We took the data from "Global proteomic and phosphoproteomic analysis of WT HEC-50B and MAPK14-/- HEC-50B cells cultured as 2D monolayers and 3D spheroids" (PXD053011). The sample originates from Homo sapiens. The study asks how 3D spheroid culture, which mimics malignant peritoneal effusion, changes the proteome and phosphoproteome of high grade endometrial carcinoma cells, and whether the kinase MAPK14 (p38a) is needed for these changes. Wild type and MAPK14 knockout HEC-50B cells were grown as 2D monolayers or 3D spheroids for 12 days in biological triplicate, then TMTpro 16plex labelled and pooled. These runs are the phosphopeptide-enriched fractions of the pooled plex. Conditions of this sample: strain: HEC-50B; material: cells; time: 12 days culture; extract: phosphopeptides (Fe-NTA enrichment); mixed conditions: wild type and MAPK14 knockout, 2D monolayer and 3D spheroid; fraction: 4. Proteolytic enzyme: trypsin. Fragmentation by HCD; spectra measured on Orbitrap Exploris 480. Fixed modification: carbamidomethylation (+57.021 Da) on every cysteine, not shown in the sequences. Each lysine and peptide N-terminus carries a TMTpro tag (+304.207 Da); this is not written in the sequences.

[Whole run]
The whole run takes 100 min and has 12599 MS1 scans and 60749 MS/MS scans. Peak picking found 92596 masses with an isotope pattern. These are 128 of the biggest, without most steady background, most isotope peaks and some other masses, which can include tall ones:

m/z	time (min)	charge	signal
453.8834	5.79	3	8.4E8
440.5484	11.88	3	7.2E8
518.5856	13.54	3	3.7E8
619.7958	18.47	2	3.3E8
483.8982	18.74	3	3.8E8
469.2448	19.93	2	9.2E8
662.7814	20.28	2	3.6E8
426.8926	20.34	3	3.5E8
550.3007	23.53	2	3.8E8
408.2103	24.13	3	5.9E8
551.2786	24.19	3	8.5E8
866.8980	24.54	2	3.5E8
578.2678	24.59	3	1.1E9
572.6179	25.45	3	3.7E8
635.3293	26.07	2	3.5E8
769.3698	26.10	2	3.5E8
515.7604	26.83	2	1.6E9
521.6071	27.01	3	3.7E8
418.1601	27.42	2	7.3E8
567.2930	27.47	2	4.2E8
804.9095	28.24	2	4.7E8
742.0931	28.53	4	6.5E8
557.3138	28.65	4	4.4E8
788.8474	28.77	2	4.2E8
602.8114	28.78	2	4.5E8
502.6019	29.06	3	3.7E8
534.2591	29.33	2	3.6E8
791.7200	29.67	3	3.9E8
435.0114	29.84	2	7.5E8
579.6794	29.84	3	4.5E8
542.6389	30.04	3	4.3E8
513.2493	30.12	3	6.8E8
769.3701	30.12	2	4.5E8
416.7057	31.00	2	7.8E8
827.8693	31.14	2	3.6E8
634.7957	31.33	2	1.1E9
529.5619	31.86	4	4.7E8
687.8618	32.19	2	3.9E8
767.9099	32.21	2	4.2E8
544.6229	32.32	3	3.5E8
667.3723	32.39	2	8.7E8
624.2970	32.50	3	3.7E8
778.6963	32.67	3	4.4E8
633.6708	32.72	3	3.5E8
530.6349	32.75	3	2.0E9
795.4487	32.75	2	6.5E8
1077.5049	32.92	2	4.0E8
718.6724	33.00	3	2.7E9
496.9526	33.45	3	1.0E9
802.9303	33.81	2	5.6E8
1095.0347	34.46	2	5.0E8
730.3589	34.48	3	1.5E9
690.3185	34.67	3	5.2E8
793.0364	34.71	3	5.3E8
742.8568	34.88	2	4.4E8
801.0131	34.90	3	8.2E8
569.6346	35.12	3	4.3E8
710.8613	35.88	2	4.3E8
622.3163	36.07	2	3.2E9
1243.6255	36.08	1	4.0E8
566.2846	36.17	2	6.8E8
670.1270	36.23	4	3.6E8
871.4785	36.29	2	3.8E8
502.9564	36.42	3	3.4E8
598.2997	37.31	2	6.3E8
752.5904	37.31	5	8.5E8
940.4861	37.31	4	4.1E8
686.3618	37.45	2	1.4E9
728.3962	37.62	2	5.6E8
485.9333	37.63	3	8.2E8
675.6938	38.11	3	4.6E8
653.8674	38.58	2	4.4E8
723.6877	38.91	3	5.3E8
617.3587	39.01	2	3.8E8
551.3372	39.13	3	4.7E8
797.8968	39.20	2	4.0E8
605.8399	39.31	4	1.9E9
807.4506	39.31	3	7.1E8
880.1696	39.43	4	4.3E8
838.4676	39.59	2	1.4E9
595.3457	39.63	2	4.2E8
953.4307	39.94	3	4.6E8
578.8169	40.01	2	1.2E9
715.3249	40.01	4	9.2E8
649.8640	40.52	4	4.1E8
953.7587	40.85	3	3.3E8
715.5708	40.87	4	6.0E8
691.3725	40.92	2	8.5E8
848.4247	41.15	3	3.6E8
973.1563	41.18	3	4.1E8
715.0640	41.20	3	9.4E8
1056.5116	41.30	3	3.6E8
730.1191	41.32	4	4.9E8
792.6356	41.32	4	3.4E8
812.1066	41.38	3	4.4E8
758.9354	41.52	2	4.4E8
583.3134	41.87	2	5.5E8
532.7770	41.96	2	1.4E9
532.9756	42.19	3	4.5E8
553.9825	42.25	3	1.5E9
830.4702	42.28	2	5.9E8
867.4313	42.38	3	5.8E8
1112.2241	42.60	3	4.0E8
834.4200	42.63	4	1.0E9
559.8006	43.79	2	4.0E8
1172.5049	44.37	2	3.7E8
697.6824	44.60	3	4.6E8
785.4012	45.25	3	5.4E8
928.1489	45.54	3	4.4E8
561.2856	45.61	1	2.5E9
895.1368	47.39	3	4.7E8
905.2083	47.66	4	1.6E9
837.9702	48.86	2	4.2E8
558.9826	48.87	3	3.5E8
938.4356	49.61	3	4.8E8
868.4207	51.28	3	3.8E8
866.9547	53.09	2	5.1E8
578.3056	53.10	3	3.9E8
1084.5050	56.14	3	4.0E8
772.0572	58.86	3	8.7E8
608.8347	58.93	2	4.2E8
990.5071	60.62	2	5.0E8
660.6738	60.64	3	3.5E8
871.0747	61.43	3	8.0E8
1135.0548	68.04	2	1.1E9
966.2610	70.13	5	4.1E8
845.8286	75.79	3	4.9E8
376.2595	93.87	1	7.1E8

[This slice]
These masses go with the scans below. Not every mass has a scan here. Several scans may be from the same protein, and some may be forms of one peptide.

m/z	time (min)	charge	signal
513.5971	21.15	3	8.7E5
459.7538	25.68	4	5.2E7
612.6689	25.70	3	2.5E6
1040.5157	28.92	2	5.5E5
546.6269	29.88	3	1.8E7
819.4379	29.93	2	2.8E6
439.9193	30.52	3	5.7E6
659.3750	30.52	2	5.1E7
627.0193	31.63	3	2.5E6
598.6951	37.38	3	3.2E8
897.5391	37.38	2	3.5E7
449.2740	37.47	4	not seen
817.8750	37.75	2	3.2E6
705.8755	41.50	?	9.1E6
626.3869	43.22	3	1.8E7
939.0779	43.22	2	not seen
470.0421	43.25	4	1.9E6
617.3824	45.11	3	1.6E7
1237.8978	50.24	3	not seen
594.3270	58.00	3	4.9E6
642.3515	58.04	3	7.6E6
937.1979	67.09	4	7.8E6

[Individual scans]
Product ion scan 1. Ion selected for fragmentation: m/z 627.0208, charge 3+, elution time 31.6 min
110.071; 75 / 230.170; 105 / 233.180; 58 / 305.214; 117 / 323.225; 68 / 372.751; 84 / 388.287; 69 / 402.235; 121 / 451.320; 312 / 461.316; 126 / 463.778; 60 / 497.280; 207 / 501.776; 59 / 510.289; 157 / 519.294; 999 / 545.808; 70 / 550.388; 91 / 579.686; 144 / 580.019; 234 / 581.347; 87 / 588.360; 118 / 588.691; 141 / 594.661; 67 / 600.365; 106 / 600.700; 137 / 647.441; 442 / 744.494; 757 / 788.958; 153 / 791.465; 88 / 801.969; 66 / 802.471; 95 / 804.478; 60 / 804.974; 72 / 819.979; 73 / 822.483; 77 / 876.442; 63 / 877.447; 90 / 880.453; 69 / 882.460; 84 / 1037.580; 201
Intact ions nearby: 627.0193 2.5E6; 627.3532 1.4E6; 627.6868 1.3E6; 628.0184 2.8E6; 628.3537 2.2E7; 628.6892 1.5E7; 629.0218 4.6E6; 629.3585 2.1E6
Candidate: RHPTGTT(ph)PPVK
Est. probability: 0.85
Other contenders: RHPT(ph)GTTPPVK 0.10
Positional isomers that this scan does not fully resolve.
Protein: Paired amphipathic helix protein Sin3a (SIN3A, Q96ST3)
Matched peaks (first sequence):
110.071; 75 imm H / 230.170; 105 none / 233.180; 58 none / 305.214; 117 whole tag / 323.225; 68 none / 372.751; 84 y4^2+ / 388.287; 69 none / 402.235; 121 none / 451.320; 312 y1 / 461.316; 126 b1 / 463.778; 60 none / 497.280; 207 none / 501.776; 59 none / 510.289; 157 none / 519.294; 999 b7-H3PO4^2+ / 545.808; 70 none / 550.388; 91 y2 / 579.686; 144 none / 580.019; 234 none / 581.347; 87 b2-NH3 / 588.360; 118 none / 588.691; 141 none / 594.661; 67 none / 600.365; 106 none / 600.700; 137 none / 647.441; 442 y3 / 744.494; 757 y4 / 788.958; 153 none / 791.465; 88 none / 801.969; 66 none / 802.471; 95 none / 804.478; 60 none / 804.974; 72 none / 819.979; 73 none / 822.483; 77 none / 876.442; 63 none / 877.447; 90 none / 880.453; 69 none / 882.460; 84 none / 1037.580; 201 b7-H3PO4

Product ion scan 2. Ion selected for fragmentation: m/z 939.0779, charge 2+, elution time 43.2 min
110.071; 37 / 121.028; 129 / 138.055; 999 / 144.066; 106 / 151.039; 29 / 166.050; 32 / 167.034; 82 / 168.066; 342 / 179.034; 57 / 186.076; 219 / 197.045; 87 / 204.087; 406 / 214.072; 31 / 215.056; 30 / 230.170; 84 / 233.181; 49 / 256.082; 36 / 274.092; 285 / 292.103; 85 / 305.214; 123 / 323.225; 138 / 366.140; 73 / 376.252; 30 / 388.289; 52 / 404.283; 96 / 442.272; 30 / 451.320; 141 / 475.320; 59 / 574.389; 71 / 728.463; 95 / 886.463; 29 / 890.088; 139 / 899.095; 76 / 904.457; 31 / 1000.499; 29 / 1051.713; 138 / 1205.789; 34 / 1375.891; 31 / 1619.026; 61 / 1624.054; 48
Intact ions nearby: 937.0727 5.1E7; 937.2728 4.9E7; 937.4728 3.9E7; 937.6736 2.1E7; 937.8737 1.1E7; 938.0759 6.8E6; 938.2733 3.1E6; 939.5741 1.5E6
Candidate: VAVAT(ph)PAKK
Est. probability: 0.99
Protein: Nucleolin (NCL, P19338)
Matched peaks:
110.071; 37 none / 121.028; 129 none / 138.055; 999 none / 144.066; 106 none / 151.039; 29 none / 166.050; 32 none / 167.034; 82 none / 168.066; 342 none / 179.034; 57 none / 186.076; 219 none / 197.045; 87 none / 204.087; 406 none / 214.072; 31 none / 215.056; 30 none / 230.170; 84 none / 233.181; 49 none / 256.082; 36 none / 274.092; 285 none / 292.103; 85 none / 305.214; 123 whole tag / 323.225; 138 none / 366.140; 73 none / 376.252; 30 none / 388.289; 52 none / 404.283; 96 b1 / 442.272; 30 none / 451.320; 141 y1 / 475.320; 59 b2 / 574.389; 71 b3 / 728.463; 95 b5-H3PO4 / 886.463; 29 none / 890.088; 139 precursor-H3PO4^2+ / 899.095; 76 none / 904.457; 31 none / 1000.499; 29 none / 1051.713; 138 y4 / 1205.789; 34 y6-H3PO4 / 1375.891; 31 y8-H3PO4 / 1619.026; 61 none / 1624.054; 48 none

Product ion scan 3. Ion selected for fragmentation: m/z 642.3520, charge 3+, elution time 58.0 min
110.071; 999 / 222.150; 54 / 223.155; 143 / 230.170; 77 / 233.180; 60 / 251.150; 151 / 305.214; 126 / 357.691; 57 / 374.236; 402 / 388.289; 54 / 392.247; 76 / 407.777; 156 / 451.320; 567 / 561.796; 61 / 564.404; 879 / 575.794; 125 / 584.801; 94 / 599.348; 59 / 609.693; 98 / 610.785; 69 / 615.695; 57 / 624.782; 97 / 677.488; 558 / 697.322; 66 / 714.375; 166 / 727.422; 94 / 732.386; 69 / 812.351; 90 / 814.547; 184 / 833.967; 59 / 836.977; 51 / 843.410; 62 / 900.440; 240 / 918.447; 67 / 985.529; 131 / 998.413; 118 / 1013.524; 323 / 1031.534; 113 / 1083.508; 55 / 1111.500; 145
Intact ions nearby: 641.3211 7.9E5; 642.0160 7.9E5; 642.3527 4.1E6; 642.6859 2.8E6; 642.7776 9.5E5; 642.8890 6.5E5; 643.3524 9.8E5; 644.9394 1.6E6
Candidate: S(ph)PQDEGLHLLK
Est. probability: 0.99
Protein: [F-actin]-monooxygenase MICAL3 (MICAL3, Q7RTP6)
Matched peaks:
110.071; 999 imm H / 222.150; 54 none / 223.155; 143 int LH-CO / 230.170; 77 none / 233.180; 60 none / 251.150; 151 int LH / 305.214; 126 whole tag / 357.691; 57 none / 374.236; 402 none / 388.289; 54 none / 392.247; 76 none / 407.777; 156 y4^2+ / 451.320; 567 y1 / 561.796; 61 none / 564.404; 879 y2 / 575.794; 125 b8-H3PO4^2+ / 584.801; 94 none / 599.348; 59 b3-H3PO4 / 609.693; 98 precursor-H3PO4^3+ / 610.785; 69 none / 615.695; 57 none / 624.782; 97 b8^2+ / 677.488; 558 y3 / 697.322; 66 b3 / 714.375; 166 b4-H3PO4 / 727.422; 94 y10^2+ / 732.386; 69 none / 812.351; 90 b4 / 814.547; 184 y4 / 833.967; 59 none / 836.977; 51 none / 843.410; 62 b5-H3PO4 / 900.440; 240 b6-H3PO4 / 918.447; 67 none / 985.529; 131 none / 998.413; 118 b6 / 1013.524; 323 b7-H3PO4 / 1031.534; 113 none / 1083.508; 55 a7 / 1111.500; 145 b7

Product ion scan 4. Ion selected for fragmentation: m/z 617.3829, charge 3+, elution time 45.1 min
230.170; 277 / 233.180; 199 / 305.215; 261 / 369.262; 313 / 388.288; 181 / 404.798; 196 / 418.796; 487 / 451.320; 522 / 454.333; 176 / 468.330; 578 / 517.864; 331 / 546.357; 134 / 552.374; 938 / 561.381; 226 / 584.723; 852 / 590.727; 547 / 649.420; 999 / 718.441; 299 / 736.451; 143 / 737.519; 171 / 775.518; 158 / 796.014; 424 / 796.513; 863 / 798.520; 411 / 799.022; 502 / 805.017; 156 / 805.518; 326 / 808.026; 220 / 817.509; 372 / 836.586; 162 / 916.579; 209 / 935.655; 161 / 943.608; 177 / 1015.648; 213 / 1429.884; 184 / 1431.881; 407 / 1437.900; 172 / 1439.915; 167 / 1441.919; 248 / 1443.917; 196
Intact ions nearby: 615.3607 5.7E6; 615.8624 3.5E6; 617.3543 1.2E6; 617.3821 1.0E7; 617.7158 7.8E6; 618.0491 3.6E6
Candidate: KVVVS(ph)PTK
Est. probability: 0.99
Protein: Nucleolin (NCL, P19338)
Matched peaks:
230.170; 277 none / 233.180; 199 none / 305.215; 261 whole tag / 369.262; 313 b1^2+ / 388.288; 181 none / 404.798; 196 none / 418.796; 487 b2^2+ / 451.320; 522 y1 / 454.333; 176 none / 468.330; 578 b3^2+ / 517.864; 331 b4^2+ / 546.357; 134 none / 552.374; 938 none / 561.381; 226 none / 584.723; 852 precursor-H3PO4^3+ / 590.727; 547 none / 649.420; 999 y3 / 718.441; 299 y4-H3PO4 / 736.451; 143 none / 737.519; 171 b1 / 775.518; 158 none / 796.014; 424 none / 796.513; 863 none / 798.520; 411 none / 799.022; 502 none / 805.017; 156 none / 805.518; 326 none / 808.026; 220 none / 817.509; 372 y5-H3PO4 / 836.586; 162 b2 / 916.579; 209 y6-H3PO4 / 935.655; 161 b3 / 943.608; 177 none / 1015.648; 213 y7-H3PO4 / 1429.884; 184 none / 1431.881; 407 none / 1437.900; 172 none / 1439.915; 167 none / 1441.919; 248 none / 1443.917; 196 none

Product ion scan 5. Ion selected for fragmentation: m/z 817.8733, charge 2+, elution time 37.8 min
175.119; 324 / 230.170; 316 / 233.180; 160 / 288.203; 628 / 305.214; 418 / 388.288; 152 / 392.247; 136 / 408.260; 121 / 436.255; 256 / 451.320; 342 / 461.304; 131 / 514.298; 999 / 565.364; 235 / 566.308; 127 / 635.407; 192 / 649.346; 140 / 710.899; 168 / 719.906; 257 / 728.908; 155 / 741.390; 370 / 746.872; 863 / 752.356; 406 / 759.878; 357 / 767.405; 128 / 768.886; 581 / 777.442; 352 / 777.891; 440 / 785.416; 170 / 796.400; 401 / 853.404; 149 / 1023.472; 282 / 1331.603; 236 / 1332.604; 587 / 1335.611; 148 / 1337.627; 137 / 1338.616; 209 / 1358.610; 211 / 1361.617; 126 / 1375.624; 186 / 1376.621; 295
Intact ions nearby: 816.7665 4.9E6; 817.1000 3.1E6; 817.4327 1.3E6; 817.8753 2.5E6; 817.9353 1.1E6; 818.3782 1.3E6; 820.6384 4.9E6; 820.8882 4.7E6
Candidate: MNSDTTS(ph)PELR
Est. probability: 0.90
Other contenders: MNSDTT(ph)SPELR 0.05
Positional isomers that this scan does not fully resolve.
Protein: Paired amphipathic helix protein Sin3a (SIN3A, Q96ST3)
Matched peaks (first sequence):
175.119; 324 y1 / 230.170; 316 none / 233.180; 160 none / 288.203; 628 y2 / 305.214; 418 whole tag / 388.288; 152 none / 392.247; 136 none / 408.260; 121 a1 / 436.255; 256 b1 / 451.320; 342 none / 461.304; 131 none / 514.298; 999 y4 / 565.364; 235 none / 566.308; 127 none / 635.407; 192 none / 649.346; 140 none / 710.899; 168 none / 719.906; 257 none / 728.908; 155 none / 741.390; 370 none / 746.872; 863 none / 752.356; 406 b4 / 759.878; 357 none / 767.405; 128 none / 768.886; 581 precursor-H3PO4^2+ / 777.442; 352 none / 777.891; 440 none / 785.416; 170 y7-H3PO4 / 796.400; 401 none / 853.404; 149 b5 / 1023.472; 282 b7-H3PO4 / 1331.603; 236 none / 1332.604; 587 none / 1335.611; 148 none / 1337.627; 137 none / 1338.616; 209 none / 1358.610; 211 none / 1361.617; 126 none / 1375.624; 186 none / 1376.621; 295 none

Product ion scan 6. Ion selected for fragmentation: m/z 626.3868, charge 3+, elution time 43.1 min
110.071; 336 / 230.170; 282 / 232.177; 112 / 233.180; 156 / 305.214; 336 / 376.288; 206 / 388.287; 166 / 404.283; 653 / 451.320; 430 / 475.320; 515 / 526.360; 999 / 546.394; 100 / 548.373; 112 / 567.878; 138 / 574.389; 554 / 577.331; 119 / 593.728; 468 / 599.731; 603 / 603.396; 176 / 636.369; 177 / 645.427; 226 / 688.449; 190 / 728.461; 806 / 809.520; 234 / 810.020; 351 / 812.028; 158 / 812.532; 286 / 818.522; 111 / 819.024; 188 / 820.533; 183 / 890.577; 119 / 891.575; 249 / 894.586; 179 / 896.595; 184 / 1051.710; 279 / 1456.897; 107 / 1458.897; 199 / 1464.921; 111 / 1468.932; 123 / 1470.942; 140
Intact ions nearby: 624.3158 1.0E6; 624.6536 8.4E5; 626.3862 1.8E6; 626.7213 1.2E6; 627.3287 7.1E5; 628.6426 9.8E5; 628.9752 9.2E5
Same neutral mass as scan 2, at another charge and at about the same time. Recurring here: that scan's b1, b2, b3, y1 and y4.
Candidate: VAVAT(ph)PAKK
Est. probability: 0.99
Protein: Nucleolin (NCL, P19338)
Matched peaks:
110.071; 336 none / 230.170; 282 none / 232.177; 112 none / 233.180; 156 none / 305.214; 336 whole tag / 376.288; 206 a1 / 388.287; 166 none / 404.283; 653 b1 / 451.320; 430 y1 / 475.320; 515 b2 / 526.360; 999 y4^2+ / 546.394; 100 a3 / 548.373; 112 none / 567.878; 138 y5-H3PO4^2+ / 574.389; 554 b3 / 577.331; 119 none / 593.728; 468 precursor-H3PO4^3+ / 599.731; 603 none / 603.396; 176 y6-H3PO4^2+ / 636.369; 177 none / 645.427; 226 b4 / 688.449; 190 y8-H3PO4^2+ / 728.461; 806 b5-H3PO4 / 809.520; 234 none / 810.020; 351 none / 812.028; 158 none / 812.532; 286 none / 818.522; 111 none / 819.024; 188 none / 820.533; 183 none / 890.577; 119 none / 891.575; 249 none / 894.586; 179 none / 896.595; 184 none / 1051.710; 279 y4 / 1456.897; 107 none / 1458.897; 199 none / 1464.921; 111 none / 1468.932; 123 none / 1470.942; 140 none

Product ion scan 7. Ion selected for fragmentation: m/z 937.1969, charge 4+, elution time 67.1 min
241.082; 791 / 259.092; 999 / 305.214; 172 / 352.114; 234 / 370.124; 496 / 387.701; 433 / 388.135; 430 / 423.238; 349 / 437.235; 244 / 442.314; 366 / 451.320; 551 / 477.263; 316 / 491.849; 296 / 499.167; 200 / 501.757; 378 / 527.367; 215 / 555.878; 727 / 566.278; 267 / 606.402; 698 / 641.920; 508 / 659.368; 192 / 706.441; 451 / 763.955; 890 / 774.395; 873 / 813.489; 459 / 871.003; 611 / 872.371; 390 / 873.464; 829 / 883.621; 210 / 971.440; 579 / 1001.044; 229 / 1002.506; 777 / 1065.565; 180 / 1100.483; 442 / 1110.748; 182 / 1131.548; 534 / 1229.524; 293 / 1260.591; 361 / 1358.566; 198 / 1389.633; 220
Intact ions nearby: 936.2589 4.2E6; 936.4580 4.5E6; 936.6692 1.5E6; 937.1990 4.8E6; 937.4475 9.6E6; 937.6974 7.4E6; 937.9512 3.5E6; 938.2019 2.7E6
Candidate: GDLS(ph)DVEEEEEEEMDVDEATGAVKK
Est. probability: 0.99
Protein: Paired amphipathic helix protein Sin3a (SIN3A, Q96ST3)
Matched peaks:
241.082; 791 int EE-H2O / 259.092; 999 int EE / 305.214; 172 whole tag / 352.114; 234 none / 370.124; 496 int EEE-H2O / 387.701; 433 none / 388.135; 430 int EEE / 423.238; 349 none / 437.235; 244 none / 442.314; 366 y2^2+ / 451.320; 551 y1 / 477.263; 316 b2 / 491.849; 296 y3^2+ / 499.167; 200 none / 501.757; 378 none / 527.367; 215 y4^2+ / 555.878; 727 y5^2+ / 566.278; 267 none / 606.402; 698 y6^2+ / 641.920; 508 y7^2+ / 659.368; 192 b4-H3PO4 / 706.441; 451 y8^2+ / 763.955; 890 y9^2+ / 774.395; 873 b5-H3PO4 / 813.489; 459 y10^2+ / 871.003; 611 y11^2+ / 872.371; 390 b5 / 873.464; 829 b6-H3PO4 / 883.621; 210 y2 / 971.440; 579 b6 / 1001.044; 229 y13^2+ / 1002.506; 777 b7-H3PO4 / 1065.565; 180 y14^2+ / 1100.483; 442 b7 / 1110.748; 182 y5 / 1131.548; 534 b8-H3PO4 / 1229.524; 293 b8 / 1260.591; 361 b9-H3PO4 / 1358.566; 198 b9 / 1389.633; 220 b10-H3PO4

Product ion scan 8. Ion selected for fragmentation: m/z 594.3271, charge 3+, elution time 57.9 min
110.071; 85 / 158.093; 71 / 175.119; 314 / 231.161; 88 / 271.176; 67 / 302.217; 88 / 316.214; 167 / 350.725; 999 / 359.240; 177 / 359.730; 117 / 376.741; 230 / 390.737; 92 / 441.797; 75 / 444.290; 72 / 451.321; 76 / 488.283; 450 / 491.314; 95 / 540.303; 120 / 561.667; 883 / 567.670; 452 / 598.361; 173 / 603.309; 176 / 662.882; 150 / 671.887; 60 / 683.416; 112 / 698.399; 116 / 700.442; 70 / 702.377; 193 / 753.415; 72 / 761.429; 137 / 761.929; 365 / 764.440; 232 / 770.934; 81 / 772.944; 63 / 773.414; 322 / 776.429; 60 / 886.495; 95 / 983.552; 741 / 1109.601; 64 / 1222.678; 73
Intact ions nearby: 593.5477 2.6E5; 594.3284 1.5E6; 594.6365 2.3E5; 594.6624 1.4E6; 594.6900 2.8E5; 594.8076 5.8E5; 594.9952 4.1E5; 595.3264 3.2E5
Candidate: RLGS(ph)PLAVDEALR
Est. probability: 0.99
Protein: [F-actin]-monooxygenase MICAL3 (MICAL3, Q7RTP6)
Matched peaks:
110.071; 85 none / 158.093; 71 y1-NH3 / 175.119; 314 y1 / 231.161; 88 b1^2+ / 271.176; 67 y2-NH3 / 302.217; 88 none / 316.214; 167 b3^2+ / 350.725; 999 b4-H3PO4^2+ / 359.240; 177 y3 / 359.730; 117 none / 376.741; 230 none / 390.737; 92 none / 441.797; 75 none / 444.290; 72 none / 451.321; 76 none / 488.283; 450 y4 / 491.314; 95 b7-H3PO4^2+ / 540.303; 120 b7^2+ / 561.667; 883 precursor-H3PO4^3+ / 567.670; 452 none / 598.361; 173 b9-H3PO4^2+ / 603.309; 176 y5 / 662.882; 150 b10-H3PO4^2+ / 671.887; 60 none / 683.416; 112 none / 698.399; 116 b11-H3PO4^2+ / 700.442; 70 b4-H3PO4 / 702.377; 193 y6 / 753.415; 72 none / 761.429; 137 none / 761.929; 365 none / 764.440; 232 none / 770.934; 81 none / 772.944; 63 none / 773.414; 322 y7 / 776.429; 60 none / 886.495; 95 y8 / 983.552; 741 y9 / 1109.601; 64 y11-H3PO4 / 1222.678; 73 y12-H3PO4

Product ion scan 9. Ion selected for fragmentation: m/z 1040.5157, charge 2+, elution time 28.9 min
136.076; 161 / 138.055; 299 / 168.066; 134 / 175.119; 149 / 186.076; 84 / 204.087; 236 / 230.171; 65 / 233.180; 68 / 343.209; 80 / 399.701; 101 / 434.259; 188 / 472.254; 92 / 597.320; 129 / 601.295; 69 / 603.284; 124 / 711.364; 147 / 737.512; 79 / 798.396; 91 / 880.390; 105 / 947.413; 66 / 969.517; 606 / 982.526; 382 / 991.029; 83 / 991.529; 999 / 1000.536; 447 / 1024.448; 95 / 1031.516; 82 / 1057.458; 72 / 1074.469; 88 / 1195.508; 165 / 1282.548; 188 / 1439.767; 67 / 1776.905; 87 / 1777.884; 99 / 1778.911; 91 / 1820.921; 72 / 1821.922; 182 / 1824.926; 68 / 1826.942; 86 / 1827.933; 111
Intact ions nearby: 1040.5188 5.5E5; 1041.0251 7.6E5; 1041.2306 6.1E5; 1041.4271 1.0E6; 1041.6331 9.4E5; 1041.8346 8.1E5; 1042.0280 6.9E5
Candidate: KTS(ph)QSEEEEAPR as its M+1 isotope
Est. probability: 0.70
Other contenders: KT(ph)SQSEEEEAPR as its M+1 isotope 0.20
Positional isomers that this scan does not fully resolve.
Protein: [F-actin]-monooxygenase MICAL3 (MICAL3, Q7RTP6)
Matched peaks (first sequence):
136.076; 161 none / 138.055; 299 none / 168.066; 134 none / 175.119; 149 y1 / 186.076; 84 none / 204.087; 236 none / 230.171; 65 none / 233.180; 68 none / 343.209; 80 y3 / 399.701; 101 none / 434.259; 188 none / 472.254; 92 y4 / 597.320; 129 none / 601.295; 69 y5 / 603.284; 124 none / 711.364; 147 none / 737.512; 79 b1 / 798.396; 91 none / 880.390; 105 none / 947.413; 66 none / 969.517; 606 none / 982.526; 382 none / 991.029; 83 precursor-H3PO4^2+ / 991.529; 999 precursor-H3PO4^2+ isotope / 1000.536; 447 none / 1024.448; 95 none / 1031.516; 82 none / 1057.458; 72 none / 1074.469; 88 y9 / 1195.508; 165 none / 1282.548; 188 none / 1439.767; 67 none / 1776.905; 87 none / 1777.884; 99 none / 1778.911; 91 none / 1820.921; 72 none / 1821.922; 182 none / 1824.926; 68 none / 1826.942; 86 none / 1827.933; 111 none

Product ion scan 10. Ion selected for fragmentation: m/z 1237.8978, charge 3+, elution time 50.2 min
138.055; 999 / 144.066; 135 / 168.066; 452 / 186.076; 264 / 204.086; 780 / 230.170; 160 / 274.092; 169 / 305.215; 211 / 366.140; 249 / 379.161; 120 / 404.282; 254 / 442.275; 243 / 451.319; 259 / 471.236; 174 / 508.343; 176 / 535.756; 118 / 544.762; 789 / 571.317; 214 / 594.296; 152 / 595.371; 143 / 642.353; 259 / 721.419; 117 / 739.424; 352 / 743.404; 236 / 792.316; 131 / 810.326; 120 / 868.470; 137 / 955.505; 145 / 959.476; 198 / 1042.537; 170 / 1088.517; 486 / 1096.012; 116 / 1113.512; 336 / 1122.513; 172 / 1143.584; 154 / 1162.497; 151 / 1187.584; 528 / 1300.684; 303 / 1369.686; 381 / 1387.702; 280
Candidate: HEATSEEVLSPPSDS(ph)GGPDGSFTSSEGSSGK as its M+1 isotope
Est. probability: 0.35
Other contenders: HEATSEEVLSPPS(ph)DSGGPDGSFTSSEGSSGK as its M+1 isotope 0.35; HEATSEEVLSPPSDSGGPDGS(ph)FTSSEGSSGK as its M+1 isotope 0.25; HEATSEEVLS(ph)PPSDSGGPDGSFTSSEGSSGK as its M+1 isotope 0.05
Positional isomers that this scan does not fully resolve.
Protein: [F-actin]-monooxygenase MICAL3 (MICAL3, Q7RTP6)
Matched peaks (first sequence):
138.055; 999 none / 144.066; 135 none / 168.066; 452 none / 186.076; 264 none / 204.086; 780 none / 230.170; 160 none / 274.092; 169 none / 305.215; 211 whole tag / 366.140; 249 none / 379.161; 120 none / 404.282; 254 none / 442.275; 243 b1 / 451.319; 259 y1 / 471.236; 174 b6-H2O^2+ / 508.343; 176 y2 / 535.756; 118 b7-H2O^2+ / 544.762; 789 b7^2+ / 571.317; 214 b2 / 594.296; 152 b8^2+ / 595.371; 143 y3 / 642.353; 259 b3 / 721.419; 117 y5-H2O / 739.424; 352 y5 / 743.404; 236 b4 / 792.316; 131 none / 810.326; 120 none / 868.470; 137 y6 / 955.505; 145 y7 / 959.476; 198 b6 / 1042.537; 170 y8 / 1088.517; 486 b7 / 1096.012; 116 none / 1113.512; 336 y21-H3PO4^2+ / 1122.513; 172 none / 1143.584; 154 y9 / 1162.497; 151 y21^2+ / 1187.584; 528 b8 / 1300.684; 303 b9 / 1369.686; 381 b10-H2O / 1387.702; 280 b10

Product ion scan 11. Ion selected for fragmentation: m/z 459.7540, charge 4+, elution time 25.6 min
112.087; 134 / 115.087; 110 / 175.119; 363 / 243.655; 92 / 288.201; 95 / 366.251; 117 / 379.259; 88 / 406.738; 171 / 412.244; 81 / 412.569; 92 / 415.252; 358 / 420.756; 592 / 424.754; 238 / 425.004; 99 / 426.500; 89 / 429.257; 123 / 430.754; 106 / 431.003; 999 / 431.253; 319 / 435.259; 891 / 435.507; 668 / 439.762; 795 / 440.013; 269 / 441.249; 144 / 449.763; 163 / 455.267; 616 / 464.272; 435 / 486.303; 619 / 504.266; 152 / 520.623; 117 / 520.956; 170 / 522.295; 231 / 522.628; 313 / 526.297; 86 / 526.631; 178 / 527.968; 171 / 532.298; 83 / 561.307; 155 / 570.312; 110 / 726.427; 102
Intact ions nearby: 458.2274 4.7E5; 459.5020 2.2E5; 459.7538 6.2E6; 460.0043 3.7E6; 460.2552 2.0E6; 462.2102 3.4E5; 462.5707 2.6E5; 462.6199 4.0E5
Candidate: RRPDS(ph)PTRPTLR
Est. probability: 0.99
Protein: [F-actin]-monooxygenase MICAL3 (MICAL3, Q7RTP6)
Matched peaks:
112.087; 134 imm R-NH3 / 115.087; 110 none / 175.119; 363 y1 / 243.655; 92 y4^2+ / 288.201; 95 y2 / 366.251; 117 none / 379.259; 88 none / 406.738; 171 b4-NH3^2+ / 412.244; 81 y7-NH3^2+ / 412.569; 92 none / 415.252; 358 b4^2+ / 420.756; 592 y7^2+ / 424.754; 238 none / 425.004; 99 none / 426.500; 89 none / 429.257; 123 none / 430.754; 106 none / 431.003; 999 none / 431.253; 319 none / 435.259; 891 precursor-H3PO4^4+ / 435.507; 668 precursor-H3PO4^4+ isotope / 439.762; 795 none / 440.013; 269 none / 441.249; 144 none / 449.763; 163 b5-H3PO4^2+ / 455.267; 616 y8-H3PO4^2+ / 464.272; 435 none / 486.303; 619 y4 / 504.266; 152 none / 520.623; 117 none / 520.956; 170 none / 522.295; 231 none / 522.628; 313 none / 526.297; 86 none / 526.631; 178 none / 527.968; 171 none / 532.298; 83 none / 561.307; 155 y10-H3PO4^2+ / 570.312; 110 none / 726.427; 102 y6-NH3

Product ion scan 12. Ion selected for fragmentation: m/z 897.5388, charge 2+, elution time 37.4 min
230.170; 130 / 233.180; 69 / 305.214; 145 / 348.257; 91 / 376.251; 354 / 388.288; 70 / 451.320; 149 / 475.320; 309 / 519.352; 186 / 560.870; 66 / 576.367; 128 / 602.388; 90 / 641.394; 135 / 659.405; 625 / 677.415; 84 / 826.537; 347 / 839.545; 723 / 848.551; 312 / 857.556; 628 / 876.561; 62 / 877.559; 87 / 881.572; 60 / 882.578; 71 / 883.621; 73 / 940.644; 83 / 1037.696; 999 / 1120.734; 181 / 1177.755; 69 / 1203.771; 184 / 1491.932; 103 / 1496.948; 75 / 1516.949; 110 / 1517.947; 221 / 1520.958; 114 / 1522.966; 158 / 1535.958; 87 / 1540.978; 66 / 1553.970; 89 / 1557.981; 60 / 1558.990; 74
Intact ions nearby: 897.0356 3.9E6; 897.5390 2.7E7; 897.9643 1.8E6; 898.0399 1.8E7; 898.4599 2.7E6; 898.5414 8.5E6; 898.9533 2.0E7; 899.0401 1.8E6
Candidate: AVTT(ph)PGKK
Est. probability: 0.99
Protein: Nucleolin (NCL, P19338)
Matched peaks:
230.170; 130 none / 233.180; 69 none / 305.214; 145 whole tag / 348.257; 91 a1 / 376.251; 354 b1 / 388.288; 70 none / 451.320; 149 y1 / 475.320; 309 b2 / 519.352; 186 y4^2+ / 560.870; 66 y5-H3PO4^2+ / 576.367; 128 b3 / 602.388; 90 none / 641.394; 135 none / 659.405; 625 b4-H3PO4 / 677.415; 84 none / 826.537; 347 none / 839.545; 723 none / 848.551; 312 precursor-H3PO4^2+ / 857.556; 628 none / 876.561; 62 none / 877.559; 87 none / 881.572; 60 none / 882.578; 71 none / 883.621; 73 y2 / 940.644; 83 y3 / 1037.696; 999 y4 / 1120.734; 181 y5-H3PO4 / 1177.755; 69 none / 1203.771; 184 none / 1491.932; 103 none / 1496.948; 75 none / 1516.949; 110 none / 1517.947; 221 none / 1520.958; 114 none / 1522.966; 158 none / 1535.958; 87 none / 1540.978; 66 none / 1553.970; 89 none / 1557.981; 60 none / 1558.990; 74 none

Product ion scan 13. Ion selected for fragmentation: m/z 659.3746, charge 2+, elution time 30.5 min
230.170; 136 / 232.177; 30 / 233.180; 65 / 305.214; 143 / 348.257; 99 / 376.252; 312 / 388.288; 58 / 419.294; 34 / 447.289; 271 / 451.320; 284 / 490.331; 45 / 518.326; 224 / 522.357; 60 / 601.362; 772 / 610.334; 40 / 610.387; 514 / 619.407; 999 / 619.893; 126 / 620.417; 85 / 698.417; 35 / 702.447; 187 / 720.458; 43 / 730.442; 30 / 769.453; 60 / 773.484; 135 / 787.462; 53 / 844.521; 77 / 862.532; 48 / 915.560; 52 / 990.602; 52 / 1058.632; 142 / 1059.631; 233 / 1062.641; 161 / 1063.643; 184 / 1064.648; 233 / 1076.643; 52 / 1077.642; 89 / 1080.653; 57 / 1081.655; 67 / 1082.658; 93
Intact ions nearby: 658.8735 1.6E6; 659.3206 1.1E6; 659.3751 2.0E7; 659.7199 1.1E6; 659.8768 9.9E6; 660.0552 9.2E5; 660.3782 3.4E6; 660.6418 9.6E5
Candidate: AAAT(ph)PAK
Est. probability: 0.99
Protein: Nucleolin (NCL, P19338)
Matched peaks:
230.170; 136 none / 232.177; 30 none / 233.180; 65 none / 305.214; 143 whole tag / 348.257; 99 a1 / 376.252; 312 b1 / 388.288; 58 none / 419.294; 34 a2 / 447.289; 271 b2 / 451.320; 284 y1 / 490.331; 45 a3 / 518.326; 224 b3 / 522.357; 60 y2 / 601.362; 772 b4-H3PO4 / 610.334; 40 none / 610.387; 514 precursor-H3PO4^2+ / 619.407; 999 y3 / 619.893; 126 none / 620.417; 85 none / 698.417; 35 b5-H3PO4 / 702.447; 187 y4-H3PO4 / 720.458; 43 none / 730.442; 30 none / 769.453; 60 b6-H3PO4 / 773.484; 135 y5-H3PO4 / 787.462; 53 none / 844.521; 77 y6-H3PO4 / 862.532; 48 none / 915.560; 52 none / 990.602; 52 none / 1058.632; 142 none / 1059.631; 233 none / 1062.641; 161 none / 1063.643; 184 none / 1064.648; 233 none / 1076.643; 52 none / 1077.642; 89 none / 1080.653; 57 none / 1081.655; 67 none / 1082.658; 93 none

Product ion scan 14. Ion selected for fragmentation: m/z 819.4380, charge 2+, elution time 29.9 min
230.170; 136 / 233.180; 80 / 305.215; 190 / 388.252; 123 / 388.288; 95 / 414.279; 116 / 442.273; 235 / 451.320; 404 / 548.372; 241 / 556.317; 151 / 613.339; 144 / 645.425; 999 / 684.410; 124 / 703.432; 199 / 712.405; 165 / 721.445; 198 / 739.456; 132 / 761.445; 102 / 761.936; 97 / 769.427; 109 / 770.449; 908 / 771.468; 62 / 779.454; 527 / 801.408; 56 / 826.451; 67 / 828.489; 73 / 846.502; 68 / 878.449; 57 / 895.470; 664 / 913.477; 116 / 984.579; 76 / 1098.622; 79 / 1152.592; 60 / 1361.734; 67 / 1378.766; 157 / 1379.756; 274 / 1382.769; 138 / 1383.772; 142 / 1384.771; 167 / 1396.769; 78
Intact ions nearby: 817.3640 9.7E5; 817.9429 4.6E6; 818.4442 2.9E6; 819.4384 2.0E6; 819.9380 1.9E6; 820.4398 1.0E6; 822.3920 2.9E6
Candidate: HNGVGGS(ph)PPK
Est. probability: 0.99
Protein: Paired amphipathic helix protein Sin3a (SIN3A, Q96ST3)
Matched peaks:
230.170; 136 none / 233.180; 80 none / 305.215; 190 whole tag / 388.252; 123 none / 388.288; 95 none / 414.279; 116 a1 / 442.273; 235 b1 / 451.320; 404 y1 / 548.372; 241 y2 / 556.317; 151 b2 / 613.339; 144 b3 / 645.425; 999 y3 / 684.410; 124 a4 / 703.432; 199 none / 712.405; 165 b4 / 721.445; 198 none / 739.456; 132 none / 761.445; 102 none / 761.936; 97 none / 769.427; 109 b5 / 770.449; 908 precursor-H3PO4^2+ / 771.468; 62 y5-H3PO4 / 779.454; 527 none / 801.408; 56 none / 826.451; 67 b6 / 828.489; 73 y6-H3PO4 / 846.502; 68 none / 878.449; 57 none / 895.470; 664 b7-H3PO4 / 913.477; 116 none / 984.579; 76 y8-H3PO4 / 1098.622; 79 y9-H3PO4 / 1152.592; 60 none / 1361.734; 67 none / 1378.766; 157 none / 1379.756; 274 none / 1382.769; 138 none / 1383.772; 142 none / 1384.771; 167 none / 1396.769; 78 none

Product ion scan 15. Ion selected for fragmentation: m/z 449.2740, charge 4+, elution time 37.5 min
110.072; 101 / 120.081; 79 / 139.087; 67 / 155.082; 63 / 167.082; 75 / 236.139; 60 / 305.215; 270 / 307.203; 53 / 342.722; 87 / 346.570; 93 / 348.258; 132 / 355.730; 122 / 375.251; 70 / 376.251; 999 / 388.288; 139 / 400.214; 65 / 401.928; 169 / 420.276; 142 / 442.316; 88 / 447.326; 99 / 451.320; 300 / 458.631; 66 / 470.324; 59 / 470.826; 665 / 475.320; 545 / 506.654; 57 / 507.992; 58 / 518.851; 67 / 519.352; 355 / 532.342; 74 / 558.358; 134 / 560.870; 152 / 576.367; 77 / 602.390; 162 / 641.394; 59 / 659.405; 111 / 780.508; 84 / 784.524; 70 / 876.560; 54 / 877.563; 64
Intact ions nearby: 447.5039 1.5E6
The same neutral mass as scan 12, in a different charge state and at about the same time. The peaks in common include that scan's b1, b2, b3, y1 and y4^2+.
Candidate: AVTT(ph)PGKK
Est. probability: 0.98
Protein: Nucleolin (NCL, P19338)
Matched peaks:
110.072; 101 none / 120.081; 79 none / 139.087; 67 none / 155.082; 63 int PG / 167.082; 75 none / 236.139; 60 none / 305.215; 270 whole tag / 307.203; 53 none / 342.722; 87 none / 346.570; 93 y4^3+ / 348.258; 132 a1 / 355.730; 122 none / 375.251; 70 none / 376.251; 999 b1 / 388.288; 139 none / 400.214; 65 none / 401.928; 169 none / 420.276; 142 none / 442.316; 88 y2^2+ / 447.326; 99 a2 / 451.320; 300 y1 / 458.631; 66 none / 470.324; 59 none / 470.826; 665 y3^2+ / 475.320; 545 b2 / 506.654; 57 none / 507.992; 58 none / 518.851; 67 none / 519.352; 355 y4^2+ / 532.342; 74 none / 558.358; 134 b3-H2O / 560.870; 152 y5-H3PO4^2+ / 576.367; 77 b3 / 602.390; 162 none / 641.394; 59 none / 659.405; 111 b4-H3PO4 / 780.508; 84 none / 784.524; 70 none / 876.560; 54 none / 877.563; 64 none

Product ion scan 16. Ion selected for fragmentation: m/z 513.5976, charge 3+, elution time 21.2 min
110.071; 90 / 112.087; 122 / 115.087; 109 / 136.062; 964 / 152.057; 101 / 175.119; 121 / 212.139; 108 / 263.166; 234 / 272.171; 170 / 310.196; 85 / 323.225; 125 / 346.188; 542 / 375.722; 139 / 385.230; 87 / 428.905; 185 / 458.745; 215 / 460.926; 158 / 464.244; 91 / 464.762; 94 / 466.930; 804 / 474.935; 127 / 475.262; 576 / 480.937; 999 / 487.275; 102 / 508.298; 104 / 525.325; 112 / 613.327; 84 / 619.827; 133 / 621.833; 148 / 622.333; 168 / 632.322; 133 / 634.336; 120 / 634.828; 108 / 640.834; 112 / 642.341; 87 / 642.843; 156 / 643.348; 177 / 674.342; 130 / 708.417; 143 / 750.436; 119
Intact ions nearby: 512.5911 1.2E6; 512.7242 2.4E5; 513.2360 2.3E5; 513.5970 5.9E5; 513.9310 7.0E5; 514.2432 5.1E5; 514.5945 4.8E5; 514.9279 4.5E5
Candidate: EAEGS(ph)RRPPR
Est. probability: 0.98
Protein: NF-kappa-B inhibitor-like protein 1 (NFKBIL1, Q9UBC1)
Matched peaks:
110.071; 90 none / 112.087; 122 imm R-NH3 / 115.087; 109 none / 136.062; 964 none / 152.057; 101 none / 175.119; 121 y1 / 212.139; 108 none / 263.166; 234 y4^2+ / 272.171; 170 y2 / 310.196; 85 none / 323.225; 125 none / 346.188; 542 none / 375.722; 139 none / 385.230; 87 none / 428.905; 185 none / 458.745; 215 b6-H3PO4^2+ / 460.926; 158 none / 464.244; 91 none / 464.762; 94 none / 466.930; 804 none / 474.935; 127 none / 475.262; 576 none / 480.937; 999 precursor-H3PO4^3+ / 487.275; 102 none / 508.298; 104 y4-NH3 / 525.325; 112 y4 / 613.327; 84 none / 619.827; 133 none / 621.833; 148 none / 622.333; 168 none / 632.322; 133 none / 634.336; 120 b3 / 634.828; 108 none / 640.834; 112 none / 642.341; 87 none / 642.843; 156 none / 643.348; 177 none / 674.342; 130 none / 708.417; 143 none / 750.436; 119 none

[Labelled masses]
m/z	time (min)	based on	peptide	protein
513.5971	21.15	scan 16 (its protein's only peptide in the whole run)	EAEGS(ph)RRPPR	NFKBIL1 (rests on one peptide)
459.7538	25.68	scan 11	RRPDS(ph)PTRPTLR	MICAL3
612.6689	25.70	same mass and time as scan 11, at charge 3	RRPDS(ph)PTRPTLR	MICAL3
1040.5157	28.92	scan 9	KTS(ph)QSEEEEAPR as its M+1 isotope (site uncertain)	MICAL3
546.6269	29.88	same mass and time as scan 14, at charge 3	HNGVGGS(ph)PPK	SIN3A
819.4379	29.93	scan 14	HNGVGGS(ph)PPK	SIN3A
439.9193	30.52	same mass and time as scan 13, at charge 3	AAAT(ph)PAK	NCL
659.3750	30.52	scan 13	AAAT(ph)PAK	NCL
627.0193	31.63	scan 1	RHPTGTT(ph)PPVK (site uncertain)	SIN3A
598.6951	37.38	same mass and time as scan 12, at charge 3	AVTT(ph)PGKK	NCL
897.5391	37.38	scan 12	AVTT(ph)PGKK	NCL
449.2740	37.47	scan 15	AVTT(ph)PGKK	NCL
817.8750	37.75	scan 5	MNSDTTS(ph)PELR (site uncertain)	SIN3A
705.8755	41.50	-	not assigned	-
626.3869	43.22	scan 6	VAVAT(ph)PAKK	NCL
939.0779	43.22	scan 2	VAVAT(ph)PAKK	NCL
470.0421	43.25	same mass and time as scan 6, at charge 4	VAVAT(ph)PAKK	NCL
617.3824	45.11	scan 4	KVVVS(ph)PTK	NCL
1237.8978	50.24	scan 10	HEATSEEVLSPPSDS(ph)GGPDGSFTSSEGSSGK as its M+1 isotope (site uncertain)	MICAL3
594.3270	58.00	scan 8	RLGS(ph)PLAVDEALR	MICAL3
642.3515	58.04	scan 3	S(ph)PQDEGLHLLK	MICAL3
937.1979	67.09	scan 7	GDLS(ph)DVEEEEEEEMDVDEATGAVKK	SIN3A

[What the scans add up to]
- Scans 1, 5, 7 and 14: 4 peptides of Paired amphipathic helix protein Sin3a (SIN3A, Q96ST3). These scans cover residues 429-439, 829-863 and 1106-1116 of its 1273 residues.
- Scans 2, 4, 6, 12, 13 and 15: 4 peptides of Nucleolin (NCL, P19338). These scans cover residues 63-70, 72-80, 89-95 and 103-110 of its 710 residues.
- Scans 3, 8, 9, 10 and 11: 5 peptides of [F-actin]-monooxygenase MICAL3 (MICAL3, Q7RTP6). These scans cover residues 683-694, 1307-1319, 1371-1381, 1645-1656 and 1665-1695 of its 2002 residues.